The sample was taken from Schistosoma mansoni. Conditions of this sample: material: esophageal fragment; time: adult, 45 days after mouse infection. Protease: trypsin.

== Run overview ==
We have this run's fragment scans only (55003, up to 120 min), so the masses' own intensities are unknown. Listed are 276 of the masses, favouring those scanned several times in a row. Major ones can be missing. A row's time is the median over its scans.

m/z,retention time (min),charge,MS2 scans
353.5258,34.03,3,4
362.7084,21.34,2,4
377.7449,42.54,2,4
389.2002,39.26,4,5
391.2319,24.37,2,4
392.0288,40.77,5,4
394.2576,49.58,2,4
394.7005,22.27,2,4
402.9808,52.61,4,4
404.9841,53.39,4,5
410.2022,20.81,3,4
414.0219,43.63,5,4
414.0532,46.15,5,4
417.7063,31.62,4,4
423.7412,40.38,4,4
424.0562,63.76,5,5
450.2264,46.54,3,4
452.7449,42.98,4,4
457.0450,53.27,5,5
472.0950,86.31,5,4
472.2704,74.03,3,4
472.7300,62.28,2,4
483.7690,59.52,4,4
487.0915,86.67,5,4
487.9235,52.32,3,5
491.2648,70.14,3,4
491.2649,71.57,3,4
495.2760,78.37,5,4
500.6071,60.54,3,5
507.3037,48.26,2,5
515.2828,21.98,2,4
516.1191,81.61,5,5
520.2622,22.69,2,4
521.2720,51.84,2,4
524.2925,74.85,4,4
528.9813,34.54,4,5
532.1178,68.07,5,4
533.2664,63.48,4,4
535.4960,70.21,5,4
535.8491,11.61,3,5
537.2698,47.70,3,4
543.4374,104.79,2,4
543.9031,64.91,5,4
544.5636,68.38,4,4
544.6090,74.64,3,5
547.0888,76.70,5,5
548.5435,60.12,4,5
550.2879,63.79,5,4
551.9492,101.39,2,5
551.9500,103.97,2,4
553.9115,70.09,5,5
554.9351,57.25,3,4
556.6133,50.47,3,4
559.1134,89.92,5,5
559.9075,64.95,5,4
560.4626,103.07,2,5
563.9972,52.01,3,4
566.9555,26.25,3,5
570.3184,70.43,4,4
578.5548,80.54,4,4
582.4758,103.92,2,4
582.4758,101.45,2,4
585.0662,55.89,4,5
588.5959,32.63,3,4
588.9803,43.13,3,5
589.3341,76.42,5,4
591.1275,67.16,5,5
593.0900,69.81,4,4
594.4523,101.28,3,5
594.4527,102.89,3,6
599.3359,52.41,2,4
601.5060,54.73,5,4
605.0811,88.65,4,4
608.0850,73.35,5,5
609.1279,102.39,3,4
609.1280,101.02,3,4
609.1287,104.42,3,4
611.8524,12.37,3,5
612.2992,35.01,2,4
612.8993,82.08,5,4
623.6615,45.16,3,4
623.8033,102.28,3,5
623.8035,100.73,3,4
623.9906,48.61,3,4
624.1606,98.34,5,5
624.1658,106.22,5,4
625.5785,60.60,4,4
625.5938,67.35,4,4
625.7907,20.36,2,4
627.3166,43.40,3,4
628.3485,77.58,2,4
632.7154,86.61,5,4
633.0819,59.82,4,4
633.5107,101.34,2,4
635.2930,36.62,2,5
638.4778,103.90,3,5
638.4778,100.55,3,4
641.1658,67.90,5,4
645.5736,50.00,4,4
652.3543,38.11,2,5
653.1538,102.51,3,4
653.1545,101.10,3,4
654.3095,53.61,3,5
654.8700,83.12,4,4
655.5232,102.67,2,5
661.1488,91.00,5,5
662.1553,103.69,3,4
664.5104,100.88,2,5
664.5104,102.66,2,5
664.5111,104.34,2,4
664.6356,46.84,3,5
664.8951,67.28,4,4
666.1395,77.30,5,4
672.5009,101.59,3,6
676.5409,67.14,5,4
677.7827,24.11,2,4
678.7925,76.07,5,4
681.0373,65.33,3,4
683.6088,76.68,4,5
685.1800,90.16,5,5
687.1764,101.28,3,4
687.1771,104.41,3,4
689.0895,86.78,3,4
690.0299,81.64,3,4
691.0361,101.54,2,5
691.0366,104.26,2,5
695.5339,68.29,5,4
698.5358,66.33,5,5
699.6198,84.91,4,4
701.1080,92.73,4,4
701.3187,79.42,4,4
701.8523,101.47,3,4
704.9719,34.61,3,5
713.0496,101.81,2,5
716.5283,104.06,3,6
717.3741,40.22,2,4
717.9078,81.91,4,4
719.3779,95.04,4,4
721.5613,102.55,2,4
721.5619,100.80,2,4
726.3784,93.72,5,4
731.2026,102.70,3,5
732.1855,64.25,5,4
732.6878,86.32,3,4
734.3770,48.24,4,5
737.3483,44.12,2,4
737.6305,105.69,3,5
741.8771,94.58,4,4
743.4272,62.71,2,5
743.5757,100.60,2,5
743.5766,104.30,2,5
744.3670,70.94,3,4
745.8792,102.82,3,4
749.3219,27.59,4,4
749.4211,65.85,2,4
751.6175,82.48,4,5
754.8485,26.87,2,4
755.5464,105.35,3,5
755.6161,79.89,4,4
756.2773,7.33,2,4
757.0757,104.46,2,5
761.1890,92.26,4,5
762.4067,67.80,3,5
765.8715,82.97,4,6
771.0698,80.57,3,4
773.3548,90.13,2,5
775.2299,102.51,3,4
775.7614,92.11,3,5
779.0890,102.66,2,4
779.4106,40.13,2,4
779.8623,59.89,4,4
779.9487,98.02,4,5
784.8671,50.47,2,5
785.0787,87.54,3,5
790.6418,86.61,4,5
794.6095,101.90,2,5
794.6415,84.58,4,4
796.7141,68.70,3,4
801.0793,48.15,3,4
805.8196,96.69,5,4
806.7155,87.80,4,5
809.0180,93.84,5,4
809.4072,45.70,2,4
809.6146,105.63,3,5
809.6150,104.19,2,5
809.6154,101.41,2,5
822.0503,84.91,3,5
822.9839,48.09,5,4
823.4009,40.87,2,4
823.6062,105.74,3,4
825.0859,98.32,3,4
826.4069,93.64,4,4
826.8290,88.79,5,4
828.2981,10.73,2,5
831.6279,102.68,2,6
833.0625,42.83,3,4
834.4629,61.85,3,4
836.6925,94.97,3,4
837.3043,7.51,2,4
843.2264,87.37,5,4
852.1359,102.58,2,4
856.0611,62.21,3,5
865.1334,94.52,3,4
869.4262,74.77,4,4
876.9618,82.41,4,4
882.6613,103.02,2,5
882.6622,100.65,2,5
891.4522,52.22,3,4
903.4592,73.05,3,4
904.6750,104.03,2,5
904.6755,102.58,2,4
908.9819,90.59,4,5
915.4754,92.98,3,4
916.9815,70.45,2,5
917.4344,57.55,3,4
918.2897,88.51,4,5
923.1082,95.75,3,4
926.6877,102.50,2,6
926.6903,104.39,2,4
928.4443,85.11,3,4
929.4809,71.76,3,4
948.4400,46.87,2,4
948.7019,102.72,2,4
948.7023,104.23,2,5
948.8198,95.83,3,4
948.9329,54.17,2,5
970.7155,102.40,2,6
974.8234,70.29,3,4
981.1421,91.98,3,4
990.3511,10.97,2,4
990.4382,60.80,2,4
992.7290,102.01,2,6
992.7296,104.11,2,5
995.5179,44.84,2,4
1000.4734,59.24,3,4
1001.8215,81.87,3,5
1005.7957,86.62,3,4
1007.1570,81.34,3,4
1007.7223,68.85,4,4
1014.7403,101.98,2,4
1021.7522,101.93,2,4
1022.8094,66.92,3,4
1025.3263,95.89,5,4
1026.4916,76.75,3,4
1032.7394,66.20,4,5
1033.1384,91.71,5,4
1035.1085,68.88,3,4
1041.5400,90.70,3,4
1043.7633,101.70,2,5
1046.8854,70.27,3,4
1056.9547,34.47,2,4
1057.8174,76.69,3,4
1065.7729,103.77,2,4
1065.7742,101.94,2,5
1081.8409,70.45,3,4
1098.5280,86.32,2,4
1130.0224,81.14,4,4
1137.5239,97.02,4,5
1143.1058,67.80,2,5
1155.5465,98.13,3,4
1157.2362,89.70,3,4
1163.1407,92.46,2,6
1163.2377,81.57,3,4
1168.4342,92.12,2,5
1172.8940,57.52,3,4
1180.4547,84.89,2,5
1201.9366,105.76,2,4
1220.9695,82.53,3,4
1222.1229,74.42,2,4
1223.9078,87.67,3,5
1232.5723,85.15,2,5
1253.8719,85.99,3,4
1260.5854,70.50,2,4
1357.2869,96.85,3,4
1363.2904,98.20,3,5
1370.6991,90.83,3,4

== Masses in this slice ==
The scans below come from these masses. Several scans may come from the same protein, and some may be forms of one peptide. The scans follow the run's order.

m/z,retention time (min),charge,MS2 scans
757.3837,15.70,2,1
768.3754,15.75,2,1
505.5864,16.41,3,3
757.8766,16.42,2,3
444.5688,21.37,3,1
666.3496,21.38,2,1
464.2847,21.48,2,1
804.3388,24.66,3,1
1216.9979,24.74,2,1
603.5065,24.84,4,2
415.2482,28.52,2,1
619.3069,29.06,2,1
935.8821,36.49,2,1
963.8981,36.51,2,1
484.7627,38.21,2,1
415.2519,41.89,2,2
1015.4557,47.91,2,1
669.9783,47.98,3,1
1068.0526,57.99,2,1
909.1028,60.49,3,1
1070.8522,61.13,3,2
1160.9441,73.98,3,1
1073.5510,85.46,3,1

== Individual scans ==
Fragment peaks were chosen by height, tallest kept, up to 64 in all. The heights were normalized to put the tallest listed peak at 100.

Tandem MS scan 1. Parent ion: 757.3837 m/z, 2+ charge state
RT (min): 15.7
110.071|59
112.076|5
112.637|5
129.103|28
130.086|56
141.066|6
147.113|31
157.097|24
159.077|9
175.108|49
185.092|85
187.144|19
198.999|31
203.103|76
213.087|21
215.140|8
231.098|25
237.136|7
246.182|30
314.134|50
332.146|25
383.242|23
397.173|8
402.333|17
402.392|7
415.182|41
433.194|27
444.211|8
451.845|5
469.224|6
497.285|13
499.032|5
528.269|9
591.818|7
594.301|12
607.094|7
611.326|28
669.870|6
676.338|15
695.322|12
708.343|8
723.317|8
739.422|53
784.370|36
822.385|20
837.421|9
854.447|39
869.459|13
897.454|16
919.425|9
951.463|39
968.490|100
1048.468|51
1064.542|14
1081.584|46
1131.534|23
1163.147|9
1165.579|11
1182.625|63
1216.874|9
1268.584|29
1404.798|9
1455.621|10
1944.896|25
Suggested sequence: TTETLNDKNNHVK
Conf.: 0.99
Annotated peaks: 147.113 = y1, 246.182 = y2, 383.242 = y3, 497.285 = y4, 611.326 = y5, 739.422 = y6, 854.447 = y7, 968.490 = y8, 1081.584 = y9, 1182.625 = y10, 591.818 = y10(2+), 203.103 = b2, 332.146 = b3, 433.194 = b4, 1131.534 = b10, 1268.584 = b11, 129.103 = y1-H2O, 130.086 = y1-NH3, 594.301 = y5-NH3, 837.421 = y7-NH3, 951.463 = y8-NH3, 1064.542 = y9-NH3, 185.092 = b2-H2O, 314.134 = b3-H2O, 415.182 = b4-H2O, 528.269 = b5-H2O, 175.108 = a2, 187.144 = internal-TL-CO, 213.087 = internal-TE-H2O, 215.140 = internal-TL, 231.098 = internal-TE, 237.136 = internal-HV, 444.211 = internal-TLND, 110.071 = immonium H

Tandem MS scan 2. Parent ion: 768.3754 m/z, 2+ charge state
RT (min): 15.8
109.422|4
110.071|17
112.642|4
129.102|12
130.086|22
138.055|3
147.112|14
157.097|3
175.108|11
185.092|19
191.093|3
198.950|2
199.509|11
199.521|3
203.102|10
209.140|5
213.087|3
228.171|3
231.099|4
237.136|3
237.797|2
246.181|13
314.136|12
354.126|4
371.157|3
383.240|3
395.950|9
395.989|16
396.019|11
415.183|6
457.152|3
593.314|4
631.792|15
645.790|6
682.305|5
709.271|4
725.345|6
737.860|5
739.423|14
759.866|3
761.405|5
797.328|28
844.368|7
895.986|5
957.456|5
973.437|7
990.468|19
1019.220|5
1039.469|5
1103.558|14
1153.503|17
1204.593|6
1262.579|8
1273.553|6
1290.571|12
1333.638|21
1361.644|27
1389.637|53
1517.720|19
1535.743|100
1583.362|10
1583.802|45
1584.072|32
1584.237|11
Compared with scan 1, the neutral mass is about 21.98 Da heavier. Recurring here: that scan's b2, y1, y2, y3 and y6. Moved by the same mass: scan 1's b10 to 1153.503, b11 to 1290.571, y8 to 990.468, y9 to 1103.558, y10 to 1204.593.
Suggested sequence: TTETLNDKNNHVK and a sodium ion in place of a proton (+21.982 Da), position not fixed by the fragments
Conf.: 0.90
Annotated peaks: 147.112 = y1, 246.181 = y2, 383.240 = y3, 739.423 = y6, 990.468 = y8, 1103.558 = y9, 1204.593 = y10, 1333.638 = y11, 203.102 = b2, 797.328 = b7, 1039.469 = b9, 1153.503 = b10, 1290.571 = b11, 645.790 = b11(2+), 1389.637 = b12, 129.102 = y1-H2O, 130.086 = y1-NH3, 228.171 = y2-H2O, 973.437 = y8-NH3, 185.092 = b2-H2O, 314.136 = b3-H2O, 415.183 = b4-H2O, 1273.553 = b11-NH3, 175.108 = a2, 1262.579 = a11, 1361.644 = a12, 759.866 = p-NH3(2+), 1535.743 = p, 209.140 = internal-HV-CO, 213.087 = internal-TE-H2O, 231.099 = internal-TE, 237.136 = internal-HV, 110.071 = immonium H

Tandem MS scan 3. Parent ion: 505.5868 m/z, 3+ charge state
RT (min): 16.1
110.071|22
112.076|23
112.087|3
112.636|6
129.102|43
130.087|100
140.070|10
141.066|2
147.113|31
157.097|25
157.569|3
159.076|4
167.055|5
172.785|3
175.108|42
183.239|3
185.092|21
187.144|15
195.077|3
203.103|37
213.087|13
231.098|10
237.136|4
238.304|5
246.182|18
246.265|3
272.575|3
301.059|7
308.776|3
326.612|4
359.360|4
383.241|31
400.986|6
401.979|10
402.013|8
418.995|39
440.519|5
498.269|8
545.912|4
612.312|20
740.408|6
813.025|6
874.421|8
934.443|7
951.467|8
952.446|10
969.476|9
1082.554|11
Against scan 1, the neutral mass is about 0.99 Da heavier. Recurring here: that scan's b2, y1, y2 and y3. Moved by the same mass: scan 1's y4 to 498.269, y5 to 612.312, y6 to 740.408, y8 to 969.476, y9 to 1082.554.
Suggested sequence: TTETLNDKNN[+0.9840]HVK
Conf.: 0.95
Annotated peaks: 147.113 = y1, 246.182 = y2, 383.241 = y3, 498.269 = y4, 612.312 = y5, 740.408 = y6, 969.476 = y8, 1082.554 = y9, 203.103 = b2, 129.102 = y1-H2O, 130.087 = y1-NH3, 951.467 = y8-H2O, 952.446 = y8-NH3, 185.092 = b2-H2O, 175.108 = a2, 213.087 = internal-TE-H2O, 231.098 = internal-TE, 237.136 = internal-HV, 110.071 = immonium H

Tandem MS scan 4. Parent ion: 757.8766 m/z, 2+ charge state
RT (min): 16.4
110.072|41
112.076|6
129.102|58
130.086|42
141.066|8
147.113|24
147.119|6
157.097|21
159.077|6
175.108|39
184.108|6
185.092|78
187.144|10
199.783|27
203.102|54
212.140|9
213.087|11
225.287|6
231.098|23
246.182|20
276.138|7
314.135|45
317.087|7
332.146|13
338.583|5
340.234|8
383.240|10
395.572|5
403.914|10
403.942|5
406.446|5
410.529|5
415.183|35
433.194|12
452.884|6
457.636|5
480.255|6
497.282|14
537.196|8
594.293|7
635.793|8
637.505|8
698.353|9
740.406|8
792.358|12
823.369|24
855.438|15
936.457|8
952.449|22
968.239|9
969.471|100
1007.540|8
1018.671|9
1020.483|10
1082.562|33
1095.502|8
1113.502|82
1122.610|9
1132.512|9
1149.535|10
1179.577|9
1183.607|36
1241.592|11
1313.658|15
The same neutral mass as scan 3, at another charge and at about the same time. A modification may sit on another residue here, which would move the fragments between the two sites. The peaks in common include scan 3's b2, y1, y2, y3, y6, y8 and y9.
Suggested sequence: TTETLNDKN[+0.9840]NHVK
Conf.: 0.95
Annotated peaks: 147.113 = y1, 246.182 = y2, 383.240 = y3, 497.282 = y4, 740.406 = y6, 855.438 = y7, 969.471 = y8, 1082.562 = y9, 1183.607 = y10, 203.102 = b2, 332.146 = b3, 433.194 = b4, 1132.512 = b10, 129.102 = y1-H2O, 130.086 = y1-NH3, 480.255 = y4-NH3, 952.449 = y8-NH3, 698.353 = y12-H2O(2+), 185.092 = b2-H2O, 314.135 = b3-H2O, 415.183 = b4-H2O, 175.108 = a2, 213.087 = internal-TE-H2O, 231.098 = internal-TE, 110.072 = immonium H

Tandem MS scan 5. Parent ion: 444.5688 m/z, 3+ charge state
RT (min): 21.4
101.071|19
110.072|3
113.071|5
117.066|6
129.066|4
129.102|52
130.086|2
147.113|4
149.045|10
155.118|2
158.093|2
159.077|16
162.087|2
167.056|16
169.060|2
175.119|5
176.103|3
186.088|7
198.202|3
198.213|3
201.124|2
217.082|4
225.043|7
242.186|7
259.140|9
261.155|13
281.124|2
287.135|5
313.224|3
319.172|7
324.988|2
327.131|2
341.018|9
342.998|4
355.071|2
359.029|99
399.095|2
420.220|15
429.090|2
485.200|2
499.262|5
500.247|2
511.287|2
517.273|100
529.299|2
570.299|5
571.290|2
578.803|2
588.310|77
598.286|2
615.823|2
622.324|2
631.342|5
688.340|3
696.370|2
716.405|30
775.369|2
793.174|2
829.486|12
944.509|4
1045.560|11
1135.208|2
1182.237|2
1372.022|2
Suggested sequence: TGQTDLKAPTSGR
Conf.: 0.99
Annotated peaks: 175.119 = y1, 319.172 = y3, 420.220 = y4, 517.273 = y5, 259.140 = y5(2+), 588.310 = y6, 716.405 = y7, 829.486 = y8, 944.509 = y9, 1045.560 = y10, 615.823 = y12(2+), 159.077 = b2, 287.135 = b3, 158.093 = y1-NH3, 499.262 = y5-H2O, 500.247 = y5-NH3, 570.299 = y6-H2O, 578.803 = y11-NH3(2+), 485.200 = b5-H2O, 598.286 = b6-H2O, 186.088 = internal-GQ, 217.082 = internal-TD, 242.186 = internal-LK, 313.224 = internal-LKA, 101.071 = immonium Q

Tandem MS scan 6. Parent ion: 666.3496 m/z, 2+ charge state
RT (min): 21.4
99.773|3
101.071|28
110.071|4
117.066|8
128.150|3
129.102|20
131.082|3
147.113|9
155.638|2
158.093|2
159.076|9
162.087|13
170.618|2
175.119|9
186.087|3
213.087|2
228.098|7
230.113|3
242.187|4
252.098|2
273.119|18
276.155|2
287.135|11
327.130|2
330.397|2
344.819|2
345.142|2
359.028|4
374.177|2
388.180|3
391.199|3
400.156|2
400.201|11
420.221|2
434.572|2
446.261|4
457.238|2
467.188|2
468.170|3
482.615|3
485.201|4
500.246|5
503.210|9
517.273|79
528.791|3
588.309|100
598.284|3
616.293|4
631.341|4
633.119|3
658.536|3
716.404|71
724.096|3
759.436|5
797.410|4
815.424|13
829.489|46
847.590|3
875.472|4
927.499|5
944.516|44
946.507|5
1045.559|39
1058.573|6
The same neutral mass as scan 5, at another charge and at about the same time. The peaks in common include that scan's y1, y4, y5, y6, y7, y8, y9 and y10.
Suggested sequence: TGQTDLKAPTSGR
Conf.: 0.99
Annotated peaks: 175.119 = y1, 420.221 = y4, 517.273 = y5, 588.309 = y6, 716.404 = y7, 829.489 = y8, 944.516 = y9, 1045.559 = y10, 159.076 = b2, 287.135 = b3, 388.180 = b4, 503.210 = b5, 616.293 = b6, 815.424 = b8, 158.093 = y1-NH3, 500.246 = y5-NH3, 485.201 = b5-H2O, 598.284 = b6-H2O, 797.410 = b8-H2O, 131.082 = a2, 186.087 = internal-GQ, 230.113 = internal-QT, 242.187 = internal-LK, 327.130 = internal-QTD-H2O, 345.142 = internal-QTD, 101.071 = immonium Q

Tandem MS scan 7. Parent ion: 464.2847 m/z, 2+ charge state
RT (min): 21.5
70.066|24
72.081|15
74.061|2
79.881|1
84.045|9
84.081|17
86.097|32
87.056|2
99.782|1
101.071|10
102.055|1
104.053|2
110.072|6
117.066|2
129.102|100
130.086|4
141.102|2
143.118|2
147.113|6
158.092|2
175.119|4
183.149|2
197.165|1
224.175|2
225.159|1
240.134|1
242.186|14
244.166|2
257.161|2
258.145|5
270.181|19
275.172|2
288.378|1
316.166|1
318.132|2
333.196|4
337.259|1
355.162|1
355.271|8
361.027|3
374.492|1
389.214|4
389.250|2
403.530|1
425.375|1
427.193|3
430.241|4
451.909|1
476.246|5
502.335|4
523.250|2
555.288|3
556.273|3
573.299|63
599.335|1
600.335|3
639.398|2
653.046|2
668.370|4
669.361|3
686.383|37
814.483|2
Suggested sequence: IKLPSNQK
Conf.: 0.99
Annotated peaks: 147.113 = y1, 275.172 = y2, 389.214 = y3, 476.246 = y4, 573.299 = y5, 686.383 = y6, 814.483 = y7, 242.186 = b2, 355.271 = b3, 270.181 = b5(2+), 129.102 = y1-H2O, 130.086 = y1-NH3, 257.161 = y2-H2O, 258.145 = y2-NH3, 555.288 = y5-H2O, 556.273 = y5-NH3, 668.370 = y6-H2O, 669.361 = y6-NH3, 224.175 = b2-H2O, 225.159 = b2-NH3, 337.259 = b3-H2O, 427.193 = internal-PSNQ, 70.066 = immonium P, 84.045 = immonium Q-NH3, 84.081 = immonium K-NH3, 86.097 = immonium L/I, 87.056 = immonium N, 101.071 = immonium Q

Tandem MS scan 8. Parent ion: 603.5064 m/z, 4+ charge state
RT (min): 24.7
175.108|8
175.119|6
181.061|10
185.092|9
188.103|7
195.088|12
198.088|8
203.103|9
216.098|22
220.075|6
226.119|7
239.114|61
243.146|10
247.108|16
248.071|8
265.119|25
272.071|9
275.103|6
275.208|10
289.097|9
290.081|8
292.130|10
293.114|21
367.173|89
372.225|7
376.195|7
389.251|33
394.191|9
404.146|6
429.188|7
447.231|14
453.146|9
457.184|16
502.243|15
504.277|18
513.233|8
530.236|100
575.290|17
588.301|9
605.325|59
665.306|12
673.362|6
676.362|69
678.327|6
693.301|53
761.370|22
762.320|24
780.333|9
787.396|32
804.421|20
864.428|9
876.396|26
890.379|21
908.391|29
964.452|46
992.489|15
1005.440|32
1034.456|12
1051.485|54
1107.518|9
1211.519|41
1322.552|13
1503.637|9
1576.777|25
Suggested sequence: THQYYSQYEC[+57.0215]SC[+57.0215]QATDNKK
Conf.: 0.99
Annotated peaks: 275.208 = y2, 389.251 = y3, 504.277 = y4, 605.325 = y5, 676.362 = y6, 804.421 = y7, 964.452 = y8, 1051.485 = y9, 1211.519 = y10, 239.114 = b2, 367.173 = b3, 530.236 = b4, 693.301 = b5, 780.333 = b6, 908.391 = b7, 372.225 = y3-NH3, 588.301 = y5-NH3, 787.396 = y7-NH3, 1034.456 = y9-NH3, 1322.552 = y11-H2O, 762.320 = b6-H2O, 890.379 = b7-H2O, 502.243 = a4, 665.306 = a5, 188.103 = internal-SQ-CO, 198.088 = internal-SQ-H2O, 216.098 = internal-SQ, 220.075 = internal-C[+57.0215]S-CO, 243.146 = internal-NK, 248.071 = internal-C[+57.0215]S, 265.119 = internal-YE-CO, 272.071 = internal-EC[+57.0215]-H2O, 275.103 = internal-YE-H2O, 289.097 = internal-C[+57.0215]Q, 290.081 = internal-EC[+57.0215], 292.130 = internal-QY, 293.114 = internal-YE, 429.188 = internal-HQY, 453.146 = internal-YEC[+57.0215]

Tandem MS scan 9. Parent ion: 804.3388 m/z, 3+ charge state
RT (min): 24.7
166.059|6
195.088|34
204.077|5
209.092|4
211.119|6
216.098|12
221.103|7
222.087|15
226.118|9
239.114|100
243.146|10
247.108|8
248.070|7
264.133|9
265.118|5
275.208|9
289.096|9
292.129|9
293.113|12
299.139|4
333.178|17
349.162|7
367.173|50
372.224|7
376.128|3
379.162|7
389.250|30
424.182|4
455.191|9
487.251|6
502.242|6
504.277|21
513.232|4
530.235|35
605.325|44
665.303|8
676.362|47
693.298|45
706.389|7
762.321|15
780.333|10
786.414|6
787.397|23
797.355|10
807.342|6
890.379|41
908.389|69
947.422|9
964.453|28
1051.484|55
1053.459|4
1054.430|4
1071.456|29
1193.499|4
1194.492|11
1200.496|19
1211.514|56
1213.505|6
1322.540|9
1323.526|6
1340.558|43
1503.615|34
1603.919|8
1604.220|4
The same neutral mass as scan 8, at another charge and at about the same time. The peaks in common include scan 8's y2, y3, y4, y5, y6, y8, y9 and y10.
Suggested sequence: THQYYSQYEC[+57.0215]SC[+57.0215]QATDNKK
Conf.: 0.99
Annotated peaks: 275.208 = y2, 389.250 = y3, 504.277 = y4, 605.325 = y5, 676.362 = y6, 964.453 = y8, 1051.484 = y9, 1211.514 = y10, 1340.558 = y11, 1503.615 = y12, 239.114 = b2, 367.173 = b3, 530.235 = b4, 693.298 = b5, 780.333 = b6, 908.389 = b7, 1071.456 = b8, 1200.496 = b9, 372.224 = y3-NH3, 487.251 = y4-NH3, 786.414 = y7-H2O, 787.397 = y7-NH3, 947.422 = y8-NH3, 1193.499 = y10-H2O, 1194.492 = y10-NH3, 1322.540 = y11-H2O, 1323.526 = y11-NH3, 807.342 = y13-H2O(2+), 221.103 = b2-H2O, 349.162 = b3-H2O, 762.321 = b6-H2O, 890.379 = b7-H2O, 1054.430 = b8-NH3, 211.119 = a2, 502.242 = a4, 665.303 = a5, 216.098 = internal-SQ, 243.146 = internal-NK, 248.070 = internal-C[+57.0215]S, 264.133 = internal-QY-CO, 265.118 = internal-YE-CO, 289.096 = internal-C[+57.0215]Q, 292.129 = internal-QY, 293.113 = internal-YE, 376.128 = internal-SC[+57.0215]Q, 379.162 = internal-YSQ, 455.191 = internal-QYY

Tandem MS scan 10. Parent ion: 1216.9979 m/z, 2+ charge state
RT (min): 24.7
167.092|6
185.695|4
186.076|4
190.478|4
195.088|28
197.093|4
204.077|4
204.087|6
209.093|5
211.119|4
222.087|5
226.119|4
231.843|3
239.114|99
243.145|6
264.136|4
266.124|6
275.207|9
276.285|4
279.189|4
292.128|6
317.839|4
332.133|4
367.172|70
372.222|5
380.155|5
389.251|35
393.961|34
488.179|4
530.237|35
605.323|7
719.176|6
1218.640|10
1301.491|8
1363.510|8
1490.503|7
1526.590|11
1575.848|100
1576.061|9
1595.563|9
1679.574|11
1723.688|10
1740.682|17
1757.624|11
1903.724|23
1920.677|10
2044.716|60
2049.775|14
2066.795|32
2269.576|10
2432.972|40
Suggested sequence: THQYYSQYEC[+57.0215]SC[+57.0215]QATDNKK with a sodium ion in place of a proton (+21.982 Da) (unlocalised)
Conf.: 0.40
Annotated peaks: 275.207 = y2, 389.251 = y3, 605.323 = y5, 1740.682 = y14, 1903.724 = y15, 2066.795 = y16, 239.114 = b2, 367.172 = b3, 530.237 = b4, 1757.624 = b13, 2044.716 = b16, 372.222 = y3-NH3, 1723.688 = y14-NH3, 2049.775 = y16-NH3, 211.119 = a2, 2432.972 = p, 243.145 = internal-NK, 264.136 = internal-QY-CO, 266.124 = internal-HQ, 292.128 = internal-QY

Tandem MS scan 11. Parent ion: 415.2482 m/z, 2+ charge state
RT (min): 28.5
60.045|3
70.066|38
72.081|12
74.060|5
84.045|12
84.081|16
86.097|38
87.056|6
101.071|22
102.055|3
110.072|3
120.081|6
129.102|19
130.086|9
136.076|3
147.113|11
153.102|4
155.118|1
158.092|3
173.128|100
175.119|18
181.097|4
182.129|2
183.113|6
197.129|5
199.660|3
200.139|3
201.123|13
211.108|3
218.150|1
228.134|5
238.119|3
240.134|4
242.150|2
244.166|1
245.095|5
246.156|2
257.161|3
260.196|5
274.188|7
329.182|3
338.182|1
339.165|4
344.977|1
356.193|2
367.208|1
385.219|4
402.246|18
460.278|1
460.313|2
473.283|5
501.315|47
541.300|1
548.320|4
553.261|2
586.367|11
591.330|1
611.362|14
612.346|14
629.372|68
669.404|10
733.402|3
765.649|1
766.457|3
Suggested sequence: SLQVQVR
Conf.: 0.99
Annotated peaks: 175.119 = y1, 274.188 = y2, 402.246 = y3, 501.315 = y4, 629.372 = y5, 201.123 = b2, 329.182 = b3, 158.092 = y1-NH3, 257.161 = y2-NH3, 385.219 = y3-NH3, 612.346 = y5-NH3, 183.113 = b2-H2O, 60.045 = a1, 173.128 = a2, 200.139 = internal-QV-CO, 228.134 = internal-QV, 242.150 = internal-LQ, 356.193 = internal-QVQ, 72.081 = immonium V, 84.045 = immonium Q-NH3, 86.097 = immonium L/I, 101.071 = immonium Q

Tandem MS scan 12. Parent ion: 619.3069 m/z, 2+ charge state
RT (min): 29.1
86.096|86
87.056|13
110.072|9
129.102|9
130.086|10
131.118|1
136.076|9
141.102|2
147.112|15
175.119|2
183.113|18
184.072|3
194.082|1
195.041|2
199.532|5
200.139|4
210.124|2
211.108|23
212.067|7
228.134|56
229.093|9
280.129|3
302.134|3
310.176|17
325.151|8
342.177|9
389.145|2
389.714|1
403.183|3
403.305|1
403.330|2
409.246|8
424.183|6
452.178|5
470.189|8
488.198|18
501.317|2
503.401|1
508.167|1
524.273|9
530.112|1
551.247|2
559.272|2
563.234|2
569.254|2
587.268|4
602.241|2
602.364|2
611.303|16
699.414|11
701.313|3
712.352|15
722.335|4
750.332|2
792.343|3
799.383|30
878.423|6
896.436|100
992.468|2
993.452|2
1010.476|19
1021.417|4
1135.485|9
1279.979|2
Suggested sequence: LNNPSTSDVYK
Conf.: 0.99
Annotated peaks: 147.112 = y1, 310.176 = y2, 409.246 = y3, 524.273 = y4, 611.303 = y5, 712.352 = y6, 799.383 = y7, 896.436 = y8, 1010.476 = y9, 228.134 = b2, 342.177 = b3, 129.102 = y1-H2O, 130.086 = y1-NH3, 878.423 = y8-H2O, 992.468 = y9-H2O, 993.452 = y9-NH3, 210.124 = b2-H2O, 211.108 = b2-NH3, 325.151 = b3-NH3, 200.139 = a2, 229.093 = internal-NN, 302.134 = internal-SDV, 403.183 = internal-TSDV, 488.198 = internal-PSTSD, 587.268 = internal-PSTSDV, 86.096 = immonium L/I, 87.056 = immonium N, 136.076 = immonium Y

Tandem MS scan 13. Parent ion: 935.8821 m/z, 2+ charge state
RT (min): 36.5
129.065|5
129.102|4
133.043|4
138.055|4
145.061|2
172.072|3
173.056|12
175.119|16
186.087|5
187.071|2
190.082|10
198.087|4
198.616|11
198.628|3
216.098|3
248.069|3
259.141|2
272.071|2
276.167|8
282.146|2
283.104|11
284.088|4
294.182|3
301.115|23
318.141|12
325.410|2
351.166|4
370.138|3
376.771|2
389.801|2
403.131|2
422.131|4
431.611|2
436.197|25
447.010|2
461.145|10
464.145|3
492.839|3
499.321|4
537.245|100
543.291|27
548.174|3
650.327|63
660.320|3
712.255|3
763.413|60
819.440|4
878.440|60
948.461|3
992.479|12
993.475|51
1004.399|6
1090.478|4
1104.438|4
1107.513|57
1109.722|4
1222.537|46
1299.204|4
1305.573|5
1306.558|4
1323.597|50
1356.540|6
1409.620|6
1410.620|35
Suggested sequence: DGQC[+57.0215]STDNN[+0.9840]DIITC[+57.0215]TR
Conf.: 0.75
Lower-ranked matches: DGQC[+57.0215]STDN[+0.9840]NDIITC[+57.0215]TR (prob. 0.25)
These differ only in where the modification sits.
Annotated peaks (first sequence): 175.119 = y1, 276.167 = y2, 436.197 = y3, 537.245 = y4, 650.327 = y5, 763.413 = y6, 878.440 = y7, 993.475 = y8, 1107.513 = y9, 1222.537 = y10, 1323.597 = y11, 1410.620 = y12, 173.056 = b2, 301.115 = b3, 461.145 = b4, 548.174 = b5, 259.141 = y2-NH3, 1090.478 = y9-NH3, 1305.573 = y11-H2O, 1306.558 = y11-NH3, 283.104 = b3-H2O, 284.088 = b3-NH3, 145.061 = a2, 186.087 = internal-GQ, 248.069 = internal-C[+57.0215]S, 464.145 = internal-C[+57.0215]STD, 133.043 = immonium C(cam)

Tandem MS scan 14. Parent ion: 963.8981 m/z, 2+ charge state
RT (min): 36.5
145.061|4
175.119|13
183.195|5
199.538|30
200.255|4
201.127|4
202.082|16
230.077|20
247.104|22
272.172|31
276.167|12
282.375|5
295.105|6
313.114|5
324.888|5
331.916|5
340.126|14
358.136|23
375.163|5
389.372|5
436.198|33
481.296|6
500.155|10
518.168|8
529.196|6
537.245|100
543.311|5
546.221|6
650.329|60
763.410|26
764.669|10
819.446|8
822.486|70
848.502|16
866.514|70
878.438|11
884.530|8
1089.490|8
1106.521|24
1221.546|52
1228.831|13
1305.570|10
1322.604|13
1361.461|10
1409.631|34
Suggested sequence: [+57.0215]-DGQC[+57.0215]STDNNDIITC[+57.0215]TR
Conf.: 0.65
Annotated peaks: 175.119 = y1, 276.167 = y2, 436.198 = y3, 537.245 = y4, 650.329 = y5, 763.410 = y6, 878.438 = y7, 1106.521 = y9, 1221.546 = y10, 1322.604 = y11, 1409.631 = y12, 230.077 = b2, 358.136 = b3, 518.168 = b4, 1089.490 = y9-NH3, 1305.570 = y11-NH3, 340.126 = b3-H2O, 500.155 = b4-H2O, 145.061 = a1, 202.082 = a2

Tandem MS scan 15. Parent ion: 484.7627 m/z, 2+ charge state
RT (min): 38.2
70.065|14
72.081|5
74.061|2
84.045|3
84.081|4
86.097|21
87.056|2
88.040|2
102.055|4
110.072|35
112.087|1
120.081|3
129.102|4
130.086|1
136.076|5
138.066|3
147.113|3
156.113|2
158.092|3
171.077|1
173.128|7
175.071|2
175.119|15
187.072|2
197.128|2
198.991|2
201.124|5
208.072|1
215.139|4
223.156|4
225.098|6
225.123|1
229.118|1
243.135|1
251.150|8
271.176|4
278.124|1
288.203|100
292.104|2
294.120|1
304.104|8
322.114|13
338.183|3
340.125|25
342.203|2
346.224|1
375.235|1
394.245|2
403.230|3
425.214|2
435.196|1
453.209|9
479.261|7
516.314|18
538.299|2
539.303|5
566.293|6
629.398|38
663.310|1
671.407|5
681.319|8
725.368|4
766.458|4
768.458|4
Suggested sequence: DSHLLDIR
Conf.: 0.99
Annotated peaks: 175.119 = y1, 288.203 = y2, 403.230 = y3, 516.314 = y4, 629.398 = y5, 766.458 = y6, 340.125 = b3, 453.209 = b4, 566.293 = b5, 681.319 = b6, 158.092 = y1-NH3, 271.176 = y2-NH3, 322.114 = b3-H2O, 435.196 = b4-H2O, 663.310 = b6-H2O, 88.040 = a1, 175.071 = a2, 425.214 = a4, 538.299 = a5, 201.124 = internal-LD-CO, 223.156 = internal-HL-CO, 225.098 = internal-SH, 229.118 = internal-LD, 251.150 = internal-HL, 338.183 = internal-SHL, 342.203 = internal-LLD, 479.261 = internal-HLLD, 86.097 = immonium L/I, 110.072 = immonium H, 112.087 = immonium R-NH3

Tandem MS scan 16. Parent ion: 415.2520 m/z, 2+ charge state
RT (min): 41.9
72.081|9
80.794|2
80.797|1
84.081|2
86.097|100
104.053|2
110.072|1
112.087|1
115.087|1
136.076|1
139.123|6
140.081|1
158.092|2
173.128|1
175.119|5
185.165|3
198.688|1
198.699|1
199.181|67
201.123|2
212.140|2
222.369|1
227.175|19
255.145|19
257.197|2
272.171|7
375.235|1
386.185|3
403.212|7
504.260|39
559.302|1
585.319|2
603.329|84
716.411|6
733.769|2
Suggested sequence: LIVTMPR
Conf.: 0.99
Annotated peaks: 175.119 = y1, 272.171 = y2, 403.212 = y3, 504.260 = y4, 603.329 = y5, 716.411 = y6, 227.175 = b2, 158.092 = y1-NH3, 255.145 = y2-NH3, 386.185 = y3-NH3, 585.319 = y5-H2O, 199.181 = a2, 173.128 = internal-VT-CO, 201.123 = internal-VT, 72.081 = immonium V, 86.097 = immonium L/I, 104.053 = immonium M, 112.087 = immonium R-NH3

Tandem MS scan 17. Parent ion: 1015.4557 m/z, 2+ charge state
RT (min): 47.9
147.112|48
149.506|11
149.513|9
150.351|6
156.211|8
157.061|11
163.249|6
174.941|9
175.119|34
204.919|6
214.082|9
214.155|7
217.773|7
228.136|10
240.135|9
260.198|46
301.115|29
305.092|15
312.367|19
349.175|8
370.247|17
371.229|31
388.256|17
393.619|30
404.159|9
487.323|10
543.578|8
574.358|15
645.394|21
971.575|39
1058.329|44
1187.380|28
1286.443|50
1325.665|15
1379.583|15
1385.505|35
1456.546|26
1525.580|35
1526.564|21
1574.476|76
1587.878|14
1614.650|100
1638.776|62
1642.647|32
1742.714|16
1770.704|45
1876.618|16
Suggested sequence: SGC[+57.0215]SPSESEDEVVASVQLK with a sodium ion in place of a proton (+21.982 Da) (unlocalised)
Conf.: 0.90
Annotated peaks: 147.112 = y1, 260.198 = y2, 388.256 = y3, 487.323 = y4, 574.358 = y5, 645.394 = y6, 1325.665 = y12, 1638.776 = y15, 305.092 = b3, 1058.329 = b10, 1187.380 = b11, 1286.443 = b12, 1385.505 = b13, 1456.546 = b14, 1642.647 = b16, 1770.704 = b17, 370.247 = y3-H2O, 371.229 = y3-NH3, 1525.580 = b15-H2O, 1614.650 = a16, 1742.714 = a17, 228.136 = internal-VQ

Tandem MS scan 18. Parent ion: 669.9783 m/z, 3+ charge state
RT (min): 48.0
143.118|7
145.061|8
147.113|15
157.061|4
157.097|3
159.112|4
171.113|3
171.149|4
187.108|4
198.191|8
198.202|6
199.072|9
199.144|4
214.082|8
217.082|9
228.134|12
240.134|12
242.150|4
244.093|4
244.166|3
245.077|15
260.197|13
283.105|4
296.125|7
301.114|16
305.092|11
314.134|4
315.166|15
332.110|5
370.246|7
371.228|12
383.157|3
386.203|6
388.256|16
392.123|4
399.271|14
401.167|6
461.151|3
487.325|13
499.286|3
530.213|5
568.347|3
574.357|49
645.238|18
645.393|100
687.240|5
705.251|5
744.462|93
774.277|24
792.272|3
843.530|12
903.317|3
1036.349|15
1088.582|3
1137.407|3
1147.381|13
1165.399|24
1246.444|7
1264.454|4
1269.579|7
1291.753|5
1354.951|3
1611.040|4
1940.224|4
Against scan 17, the neutral mass is about 21.98 Da lighter. The peaks in common include scan 17's b3, y1, y2, y3, y4, y5 and y6. Moved by the same mass: scan 17's b10 to 1036.349, b11 to 1165.399, b12 to 1264.454.
Suggested sequence: SGC[+57.0215]SPSESEDEVVASVQLK
Conf.: 0.99
Annotated peaks: 147.113 = y1, 260.197 = y2, 388.256 = y3, 487.325 = y4, 244.166 = y4(2+), 574.357 = y5, 645.393 = y6, 744.462 = y7, 843.530 = y8, 145.061 = b2, 305.092 = b3, 392.123 = b4, 705.251 = b7, 1036.349 = b10, 1165.399 = b11, 1264.454 = b12, 370.246 = y3-H2O, 371.228 = y3-NH3, 687.240 = b7-H2O, 774.277 = b8-H2O, 903.317 = b9-H2O, 1147.381 = b11-H2O, 1246.444 = b12-H2O, 1137.407 = a11, 143.118 = internal-VA-CO, 159.112 = internal-SV-CO, 171.113 = internal-VA, 171.149 = internal-VV-CO, 187.108 = internal-SV, 199.072 = internal-SE-H2O, 199.144 = internal-VV, 217.082 = internal-SE, 228.134 = internal-VQ, 242.150 = internal-QL, 245.077 = internal-ED, 296.125 = internal-PSE-H2O, 314.134 = internal-PSE, 315.166 = internal-SVQ, 332.110 = internal-SED, 386.203 = internal-ASVQ, 401.167 = internal-SPSE, 461.151 = internal-ESED, 530.213 = internal-PSESE, 645.238 = internal-PSESED

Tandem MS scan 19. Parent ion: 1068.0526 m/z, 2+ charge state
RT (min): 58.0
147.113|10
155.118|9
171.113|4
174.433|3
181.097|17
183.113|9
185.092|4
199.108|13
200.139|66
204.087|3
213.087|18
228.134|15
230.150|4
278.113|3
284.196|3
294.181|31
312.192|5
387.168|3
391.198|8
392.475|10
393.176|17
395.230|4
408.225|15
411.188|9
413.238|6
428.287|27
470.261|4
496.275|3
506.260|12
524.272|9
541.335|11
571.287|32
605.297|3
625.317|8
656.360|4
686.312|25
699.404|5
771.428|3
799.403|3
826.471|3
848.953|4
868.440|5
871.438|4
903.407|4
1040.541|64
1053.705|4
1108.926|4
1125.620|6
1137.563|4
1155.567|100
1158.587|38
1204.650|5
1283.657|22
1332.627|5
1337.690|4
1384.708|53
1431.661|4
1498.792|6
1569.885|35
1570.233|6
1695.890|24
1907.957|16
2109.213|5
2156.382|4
Suggested sequence: NIPDPTITKN[+0.9840]GLAIDYNFK
Conf.: 0.95
Annotated peaks: 147.113 = y1, 294.181 = y2, 408.225 = y3, 571.287 = y4, 686.312 = y5, 799.403 = y6, 1040.541 = y9, 1155.567 = y10, 1283.657 = y11, 1384.708 = y12, 1695.890 = y15, 1907.957 = y17, 228.134 = b2, 391.198 = y3-NH3, 1137.563 = y10-H2O, 200.139 = a2, 171.113 = internal-GL, 181.097 = internal-PT-H2O, 185.092 = internal-PD-CO, 199.108 = internal-PT, 213.087 = internal-PD, 230.150 = internal-TK, 278.113 = internal-YN, 312.192 = internal-PTI, 411.188 = internal-PDPT, 413.238 = internal-PTIT, 524.272 = internal-PDPTI, 541.335 = internal-PTITK, 625.317 = internal-PDPTIT, 656.360 = internal-PTITKN[+0.9840]

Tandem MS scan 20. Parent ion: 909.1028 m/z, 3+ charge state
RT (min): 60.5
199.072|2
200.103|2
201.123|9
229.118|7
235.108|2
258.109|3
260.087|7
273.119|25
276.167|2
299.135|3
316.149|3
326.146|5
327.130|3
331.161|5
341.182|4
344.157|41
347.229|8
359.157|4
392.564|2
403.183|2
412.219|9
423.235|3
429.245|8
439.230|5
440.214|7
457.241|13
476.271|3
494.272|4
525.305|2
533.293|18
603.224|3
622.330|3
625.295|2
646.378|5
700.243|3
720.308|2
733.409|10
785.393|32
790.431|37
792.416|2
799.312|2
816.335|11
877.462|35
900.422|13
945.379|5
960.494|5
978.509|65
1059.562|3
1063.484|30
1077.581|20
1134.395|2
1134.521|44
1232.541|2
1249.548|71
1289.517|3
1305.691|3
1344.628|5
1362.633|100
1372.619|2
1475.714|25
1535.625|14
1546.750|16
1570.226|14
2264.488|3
Suggested sequence: SDGVEDNVESTSSIDLVTSGSLGETVK
Conf.: 0.99
Annotated peaks: 347.229 = y3, 476.271 = y4, 533.293 = y5, 646.378 = y6, 733.409 = y7, 790.431 = y8, 877.462 = y9, 439.230 = y9(2+), 978.509 = y10, 1077.581 = y11, 1305.691 = y13, 260.087 = b3, 359.157 = b4, 603.224 = b6, 816.335 = b8, 945.379 = b9, 1535.625 = b15, 960.494 = y10-H2O, 1059.562 = y11-H2O, 700.243 = b7-NH3, 799.312 = b8-NH3, 1289.517 = b13-H2O, 331.161 = a4, 316.149 = internal-VES, 403.183 = internal-SSID
Probably co-isolated: SGQAILDAYDYQAFTR (2+), giving 273.119 = b3, 276.167 = y2, 344.157 = b4, 423.235 = y3, 457.241 = b5, 494.272 = y4, 622.330 = y5, 785.393 = y6, 900.422 = y7, 1063.484 = y8, 1134.521 = y9, 1249.548 = y10, 1362.633 = y11, 1475.714 = y12, 1546.750 = y13

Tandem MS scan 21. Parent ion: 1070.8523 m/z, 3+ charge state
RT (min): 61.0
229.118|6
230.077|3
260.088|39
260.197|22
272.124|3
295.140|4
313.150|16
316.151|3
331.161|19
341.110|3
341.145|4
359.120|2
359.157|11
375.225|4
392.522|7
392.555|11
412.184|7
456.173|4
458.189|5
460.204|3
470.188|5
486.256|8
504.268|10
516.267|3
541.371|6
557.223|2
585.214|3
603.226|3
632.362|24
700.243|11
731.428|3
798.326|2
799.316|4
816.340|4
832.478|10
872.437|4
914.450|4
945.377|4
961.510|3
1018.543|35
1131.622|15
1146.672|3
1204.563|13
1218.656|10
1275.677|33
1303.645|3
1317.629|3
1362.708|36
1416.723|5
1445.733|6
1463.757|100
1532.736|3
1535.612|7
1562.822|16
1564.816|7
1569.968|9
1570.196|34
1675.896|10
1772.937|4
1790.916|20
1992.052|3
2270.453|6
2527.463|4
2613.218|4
Relative to scan 20, this peptide measures about 485.25 Da heavier. Shared peaks include that scan's b3, b4, b6, b8 and b9. Shifted by that mass: that scan's y3 to 832.478 (y7 here), y4 to 961.510 (y8 here), y5 to 1018.543 (y9 here), y6 to 1131.622 (y10 here), y7 to 1218.656 (y11 here).
Suggested sequence: SDGVEDNVESTSSIDLVTSGSLGETVKEDIK
Conf.: 0.99
Annotated peaks: 260.197 = y2, 375.225 = y3, 504.268 = y4, 632.362 = y5, 731.428 = y6, 832.478 = y7, 961.510 = y8, 1018.543 = y9, 1131.622 = y10, 1218.656 = y11, 1275.677 = y12, 1362.708 = y13, 1463.757 = y14, 1562.822 = y15, 1675.896 = y16, 1790.916 = y17, 260.088 = b3, 359.157 = b4, 603.226 = b6, 816.340 = b8, 945.377 = b9, 1532.736 = b30(2+), 486.256 = y4-H2O, 1445.733 = y14-H2O, 1772.937 = y17-H2O, 341.145 = b4-H2O, 470.188 = b5-H2O, 585.214 = b6-H2O, 700.243 = b7-NH3, 798.326 = b8-H2O, 799.316 = b8-NH3, 331.161 = a4, 229.118 = internal-VE, 230.077 = internal-DN, 272.124 = internal-DGV, 316.151 = internal-VES, 341.110 = internal-EDN-H2O, 359.120 = internal-EDN, 458.189 = internal-VEDN

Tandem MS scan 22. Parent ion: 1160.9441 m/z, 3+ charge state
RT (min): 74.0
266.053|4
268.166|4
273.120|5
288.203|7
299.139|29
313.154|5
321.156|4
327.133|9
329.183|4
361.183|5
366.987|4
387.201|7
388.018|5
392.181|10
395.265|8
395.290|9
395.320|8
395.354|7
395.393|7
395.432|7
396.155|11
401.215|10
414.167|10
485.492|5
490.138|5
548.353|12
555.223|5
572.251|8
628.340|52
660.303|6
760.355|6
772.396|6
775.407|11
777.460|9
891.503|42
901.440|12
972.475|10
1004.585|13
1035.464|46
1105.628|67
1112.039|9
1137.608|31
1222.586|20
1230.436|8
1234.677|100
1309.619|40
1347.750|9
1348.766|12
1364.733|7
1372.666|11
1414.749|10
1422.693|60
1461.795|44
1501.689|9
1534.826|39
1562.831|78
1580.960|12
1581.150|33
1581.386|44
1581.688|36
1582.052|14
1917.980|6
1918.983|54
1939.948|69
Suggested sequence: YYSLQVQVRPSQIPSC[+57.0215]LNLETLNTQFILR
Conf.: 0.90
Annotated peaks: 288.203 = y2, 548.353 = y4, 777.460 = y6, 891.503 = y7, 1004.585 = y8, 1105.628 = y9, 1347.750 = y11, 1461.795 = y12, 1918.983 = y16, 327.133 = b2, 414.167 = b3, 1137.608 = b9, 1234.677 = b10, 1562.831 = b13, 396.155 = b3-H2O, 299.139 = a2, 1534.826 = a13, 329.183 = internal-SLQ, 572.251 = internal-PSC[+57.0215]LN

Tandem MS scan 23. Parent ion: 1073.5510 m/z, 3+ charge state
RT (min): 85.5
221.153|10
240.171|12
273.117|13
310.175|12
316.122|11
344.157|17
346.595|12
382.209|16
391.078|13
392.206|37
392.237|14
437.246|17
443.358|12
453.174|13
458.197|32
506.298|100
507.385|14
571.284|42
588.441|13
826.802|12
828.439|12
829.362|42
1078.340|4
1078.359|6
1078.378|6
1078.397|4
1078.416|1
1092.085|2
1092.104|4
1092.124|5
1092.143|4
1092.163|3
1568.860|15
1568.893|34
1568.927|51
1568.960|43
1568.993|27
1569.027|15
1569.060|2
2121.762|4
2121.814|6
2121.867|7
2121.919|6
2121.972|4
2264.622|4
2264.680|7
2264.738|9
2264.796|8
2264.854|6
Suggested sequence: [+57.0215]-TNANIEEISVQAFPGINVGSDLWSIPVYK
Conf.: 0.40
Annotated peaks: 310.175 = y2, 506.298 = y4, 273.117 = b2, 344.157 = b3, 458.197 = b4, 571.284 = b5, 829.362 = b7, 382.209 = internal-PGIN

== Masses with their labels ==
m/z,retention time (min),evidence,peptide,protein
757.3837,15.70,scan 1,TTETLNDKNNHVK,200-kDa GPI-anchored surface glycoprotein (A0A3Q0KCT5)
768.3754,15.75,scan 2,"TTETLNDKNNHVK and a sodium ion in place of a proton (+21.982 Da), position not fixed by the fragments",200-kDa GPI-anchored surface glycoprotein (A0A3Q0KCT5)
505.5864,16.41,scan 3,TTETLNDKNN[+0.9840]HVK,200-kDa GPI-anchored surface glycoprotein (A0A3Q0KCT5)
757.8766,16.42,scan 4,TTETLNDKN[+0.9840]NHVK,200-kDa GPI-anchored surface glycoprotein (A0A3Q0KCT5)
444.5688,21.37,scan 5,TGQTDLKAPTSGR,200-kDa GPI-anchored surface glycoprotein (A0A3Q0KCT5)
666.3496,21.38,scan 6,TGQTDLKAPTSGR,200-kDa GPI-anchored surface glycoprotein (A0A3Q0KCT5)
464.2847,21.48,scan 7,IKLPSNQK,200-kDa GPI-anchored surface glycoprotein (A0A3Q0KCT5)
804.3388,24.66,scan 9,THQYYSQYEC[+57.0215]SC[+57.0215]QATDNKK,200-kDa GPI-anchored surface glycoprotein (A0A3Q0KCT5)
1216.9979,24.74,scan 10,"THQYYSQYEC[+57.0215]SC[+57.0215]QATDNKK and a sodium ion in place of a proton (+21.982 Da), position not fixed by the fragments (only a guess)","200-kDa GPI-anchored surface glycoprotein (A0A3Q0KCT5), if the peptide is right"
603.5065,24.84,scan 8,THQYYSQYEC[+57.0215]SC[+57.0215]QATDNKK,200-kDa GPI-anchored surface glycoprotein (A0A3Q0KCT5)
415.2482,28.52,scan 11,SLQVQVR,200-kDa GPI-anchored surface glycoprotein (A0A3Q0KCT5)
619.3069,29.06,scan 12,LNNPSTSDVYK,200-kDa GPI-anchored surface glycoprotein (A0A3Q0KCT5)
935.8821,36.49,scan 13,DGQC[+57.0215]STDNN[+0.9840]DIITC[+57.0215]TR (site uncertain),200-kDa GPI-anchored surface glycoprotein (A0A3Q0KCT5)
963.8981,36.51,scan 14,[+57.0215]-DGQC[+57.0215]STDNNDIITC[+57.0215]TR (uncertain),"200-kDa GPI-anchored surface glycoprotein (A0A3Q0KCT5), if the peptide is right"
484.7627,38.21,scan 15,DSHLLDIR,200-kDa GPI-anchored surface glycoprotein (A0A3Q0KCT5)
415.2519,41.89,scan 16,LIVTMPR,200-kDa GPI-anchored surface glycoprotein (A0A3Q0KCT5)
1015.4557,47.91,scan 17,"SGC[+57.0215]SPSESEDEVVASVQLK and a sodium ion in place of a proton (+21.982 Da), position not fixed by the fragments",200-kDa GPI-anchored surface glycoprotein (A0A3Q0KCT5)
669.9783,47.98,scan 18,SGC[+57.0215]SPSESEDEVVASVQLK,200-kDa GPI-anchored surface glycoprotein (A0A3Q0KCT5)
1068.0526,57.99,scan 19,NIPDPTITKN[+0.9840]GLAIDYNFK,200-kDa GPI-anchored surface glycoprotein (A0A3Q0KCT5)
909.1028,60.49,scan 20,SDGVEDNVESTSSIDLVTSGSLGETVK,200-kDa GPI-anchored surface glycoprotein (A0A3Q0KCT5)
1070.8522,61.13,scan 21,SDGVEDNVESTSSIDLVTSGSLGETVKEDIK,200-kDa GPI-anchored surface glycoprotein (A0A3Q0KCT5)
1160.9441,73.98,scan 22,YYSLQVQVRPSQIPSC[+57.0215]LNLETLNTQFILR,200-kDa GPI-anchored surface glycoprotein (A0A3Q0KCT5)
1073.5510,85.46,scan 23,[+57.0215]-TNANIEEISVQAFPGINVGSDLWSIPVYK (only a guess),"200-kDa GPI-anchored surface glycoprotein (A0A3Q0KCT5), if the peptide is right"

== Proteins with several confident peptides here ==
- Scans 1, 2, 3, 4, 5, 6, 7, 8, 9, 11, 12, 13, 15, 16, 17, 18, 19, 20, 21 and 22: 14 peptides of 200-kDa GPI-anchored surface glycoprotein (A0A3Q0KCT5). These scans cover residues 438-463, 632-639, 661-695, 706-716, 721-751, 820-827, 928-946, 974-1015 and 1039-1051 of its 1679 residues. Scans 10, 14 and 23 may belong here too.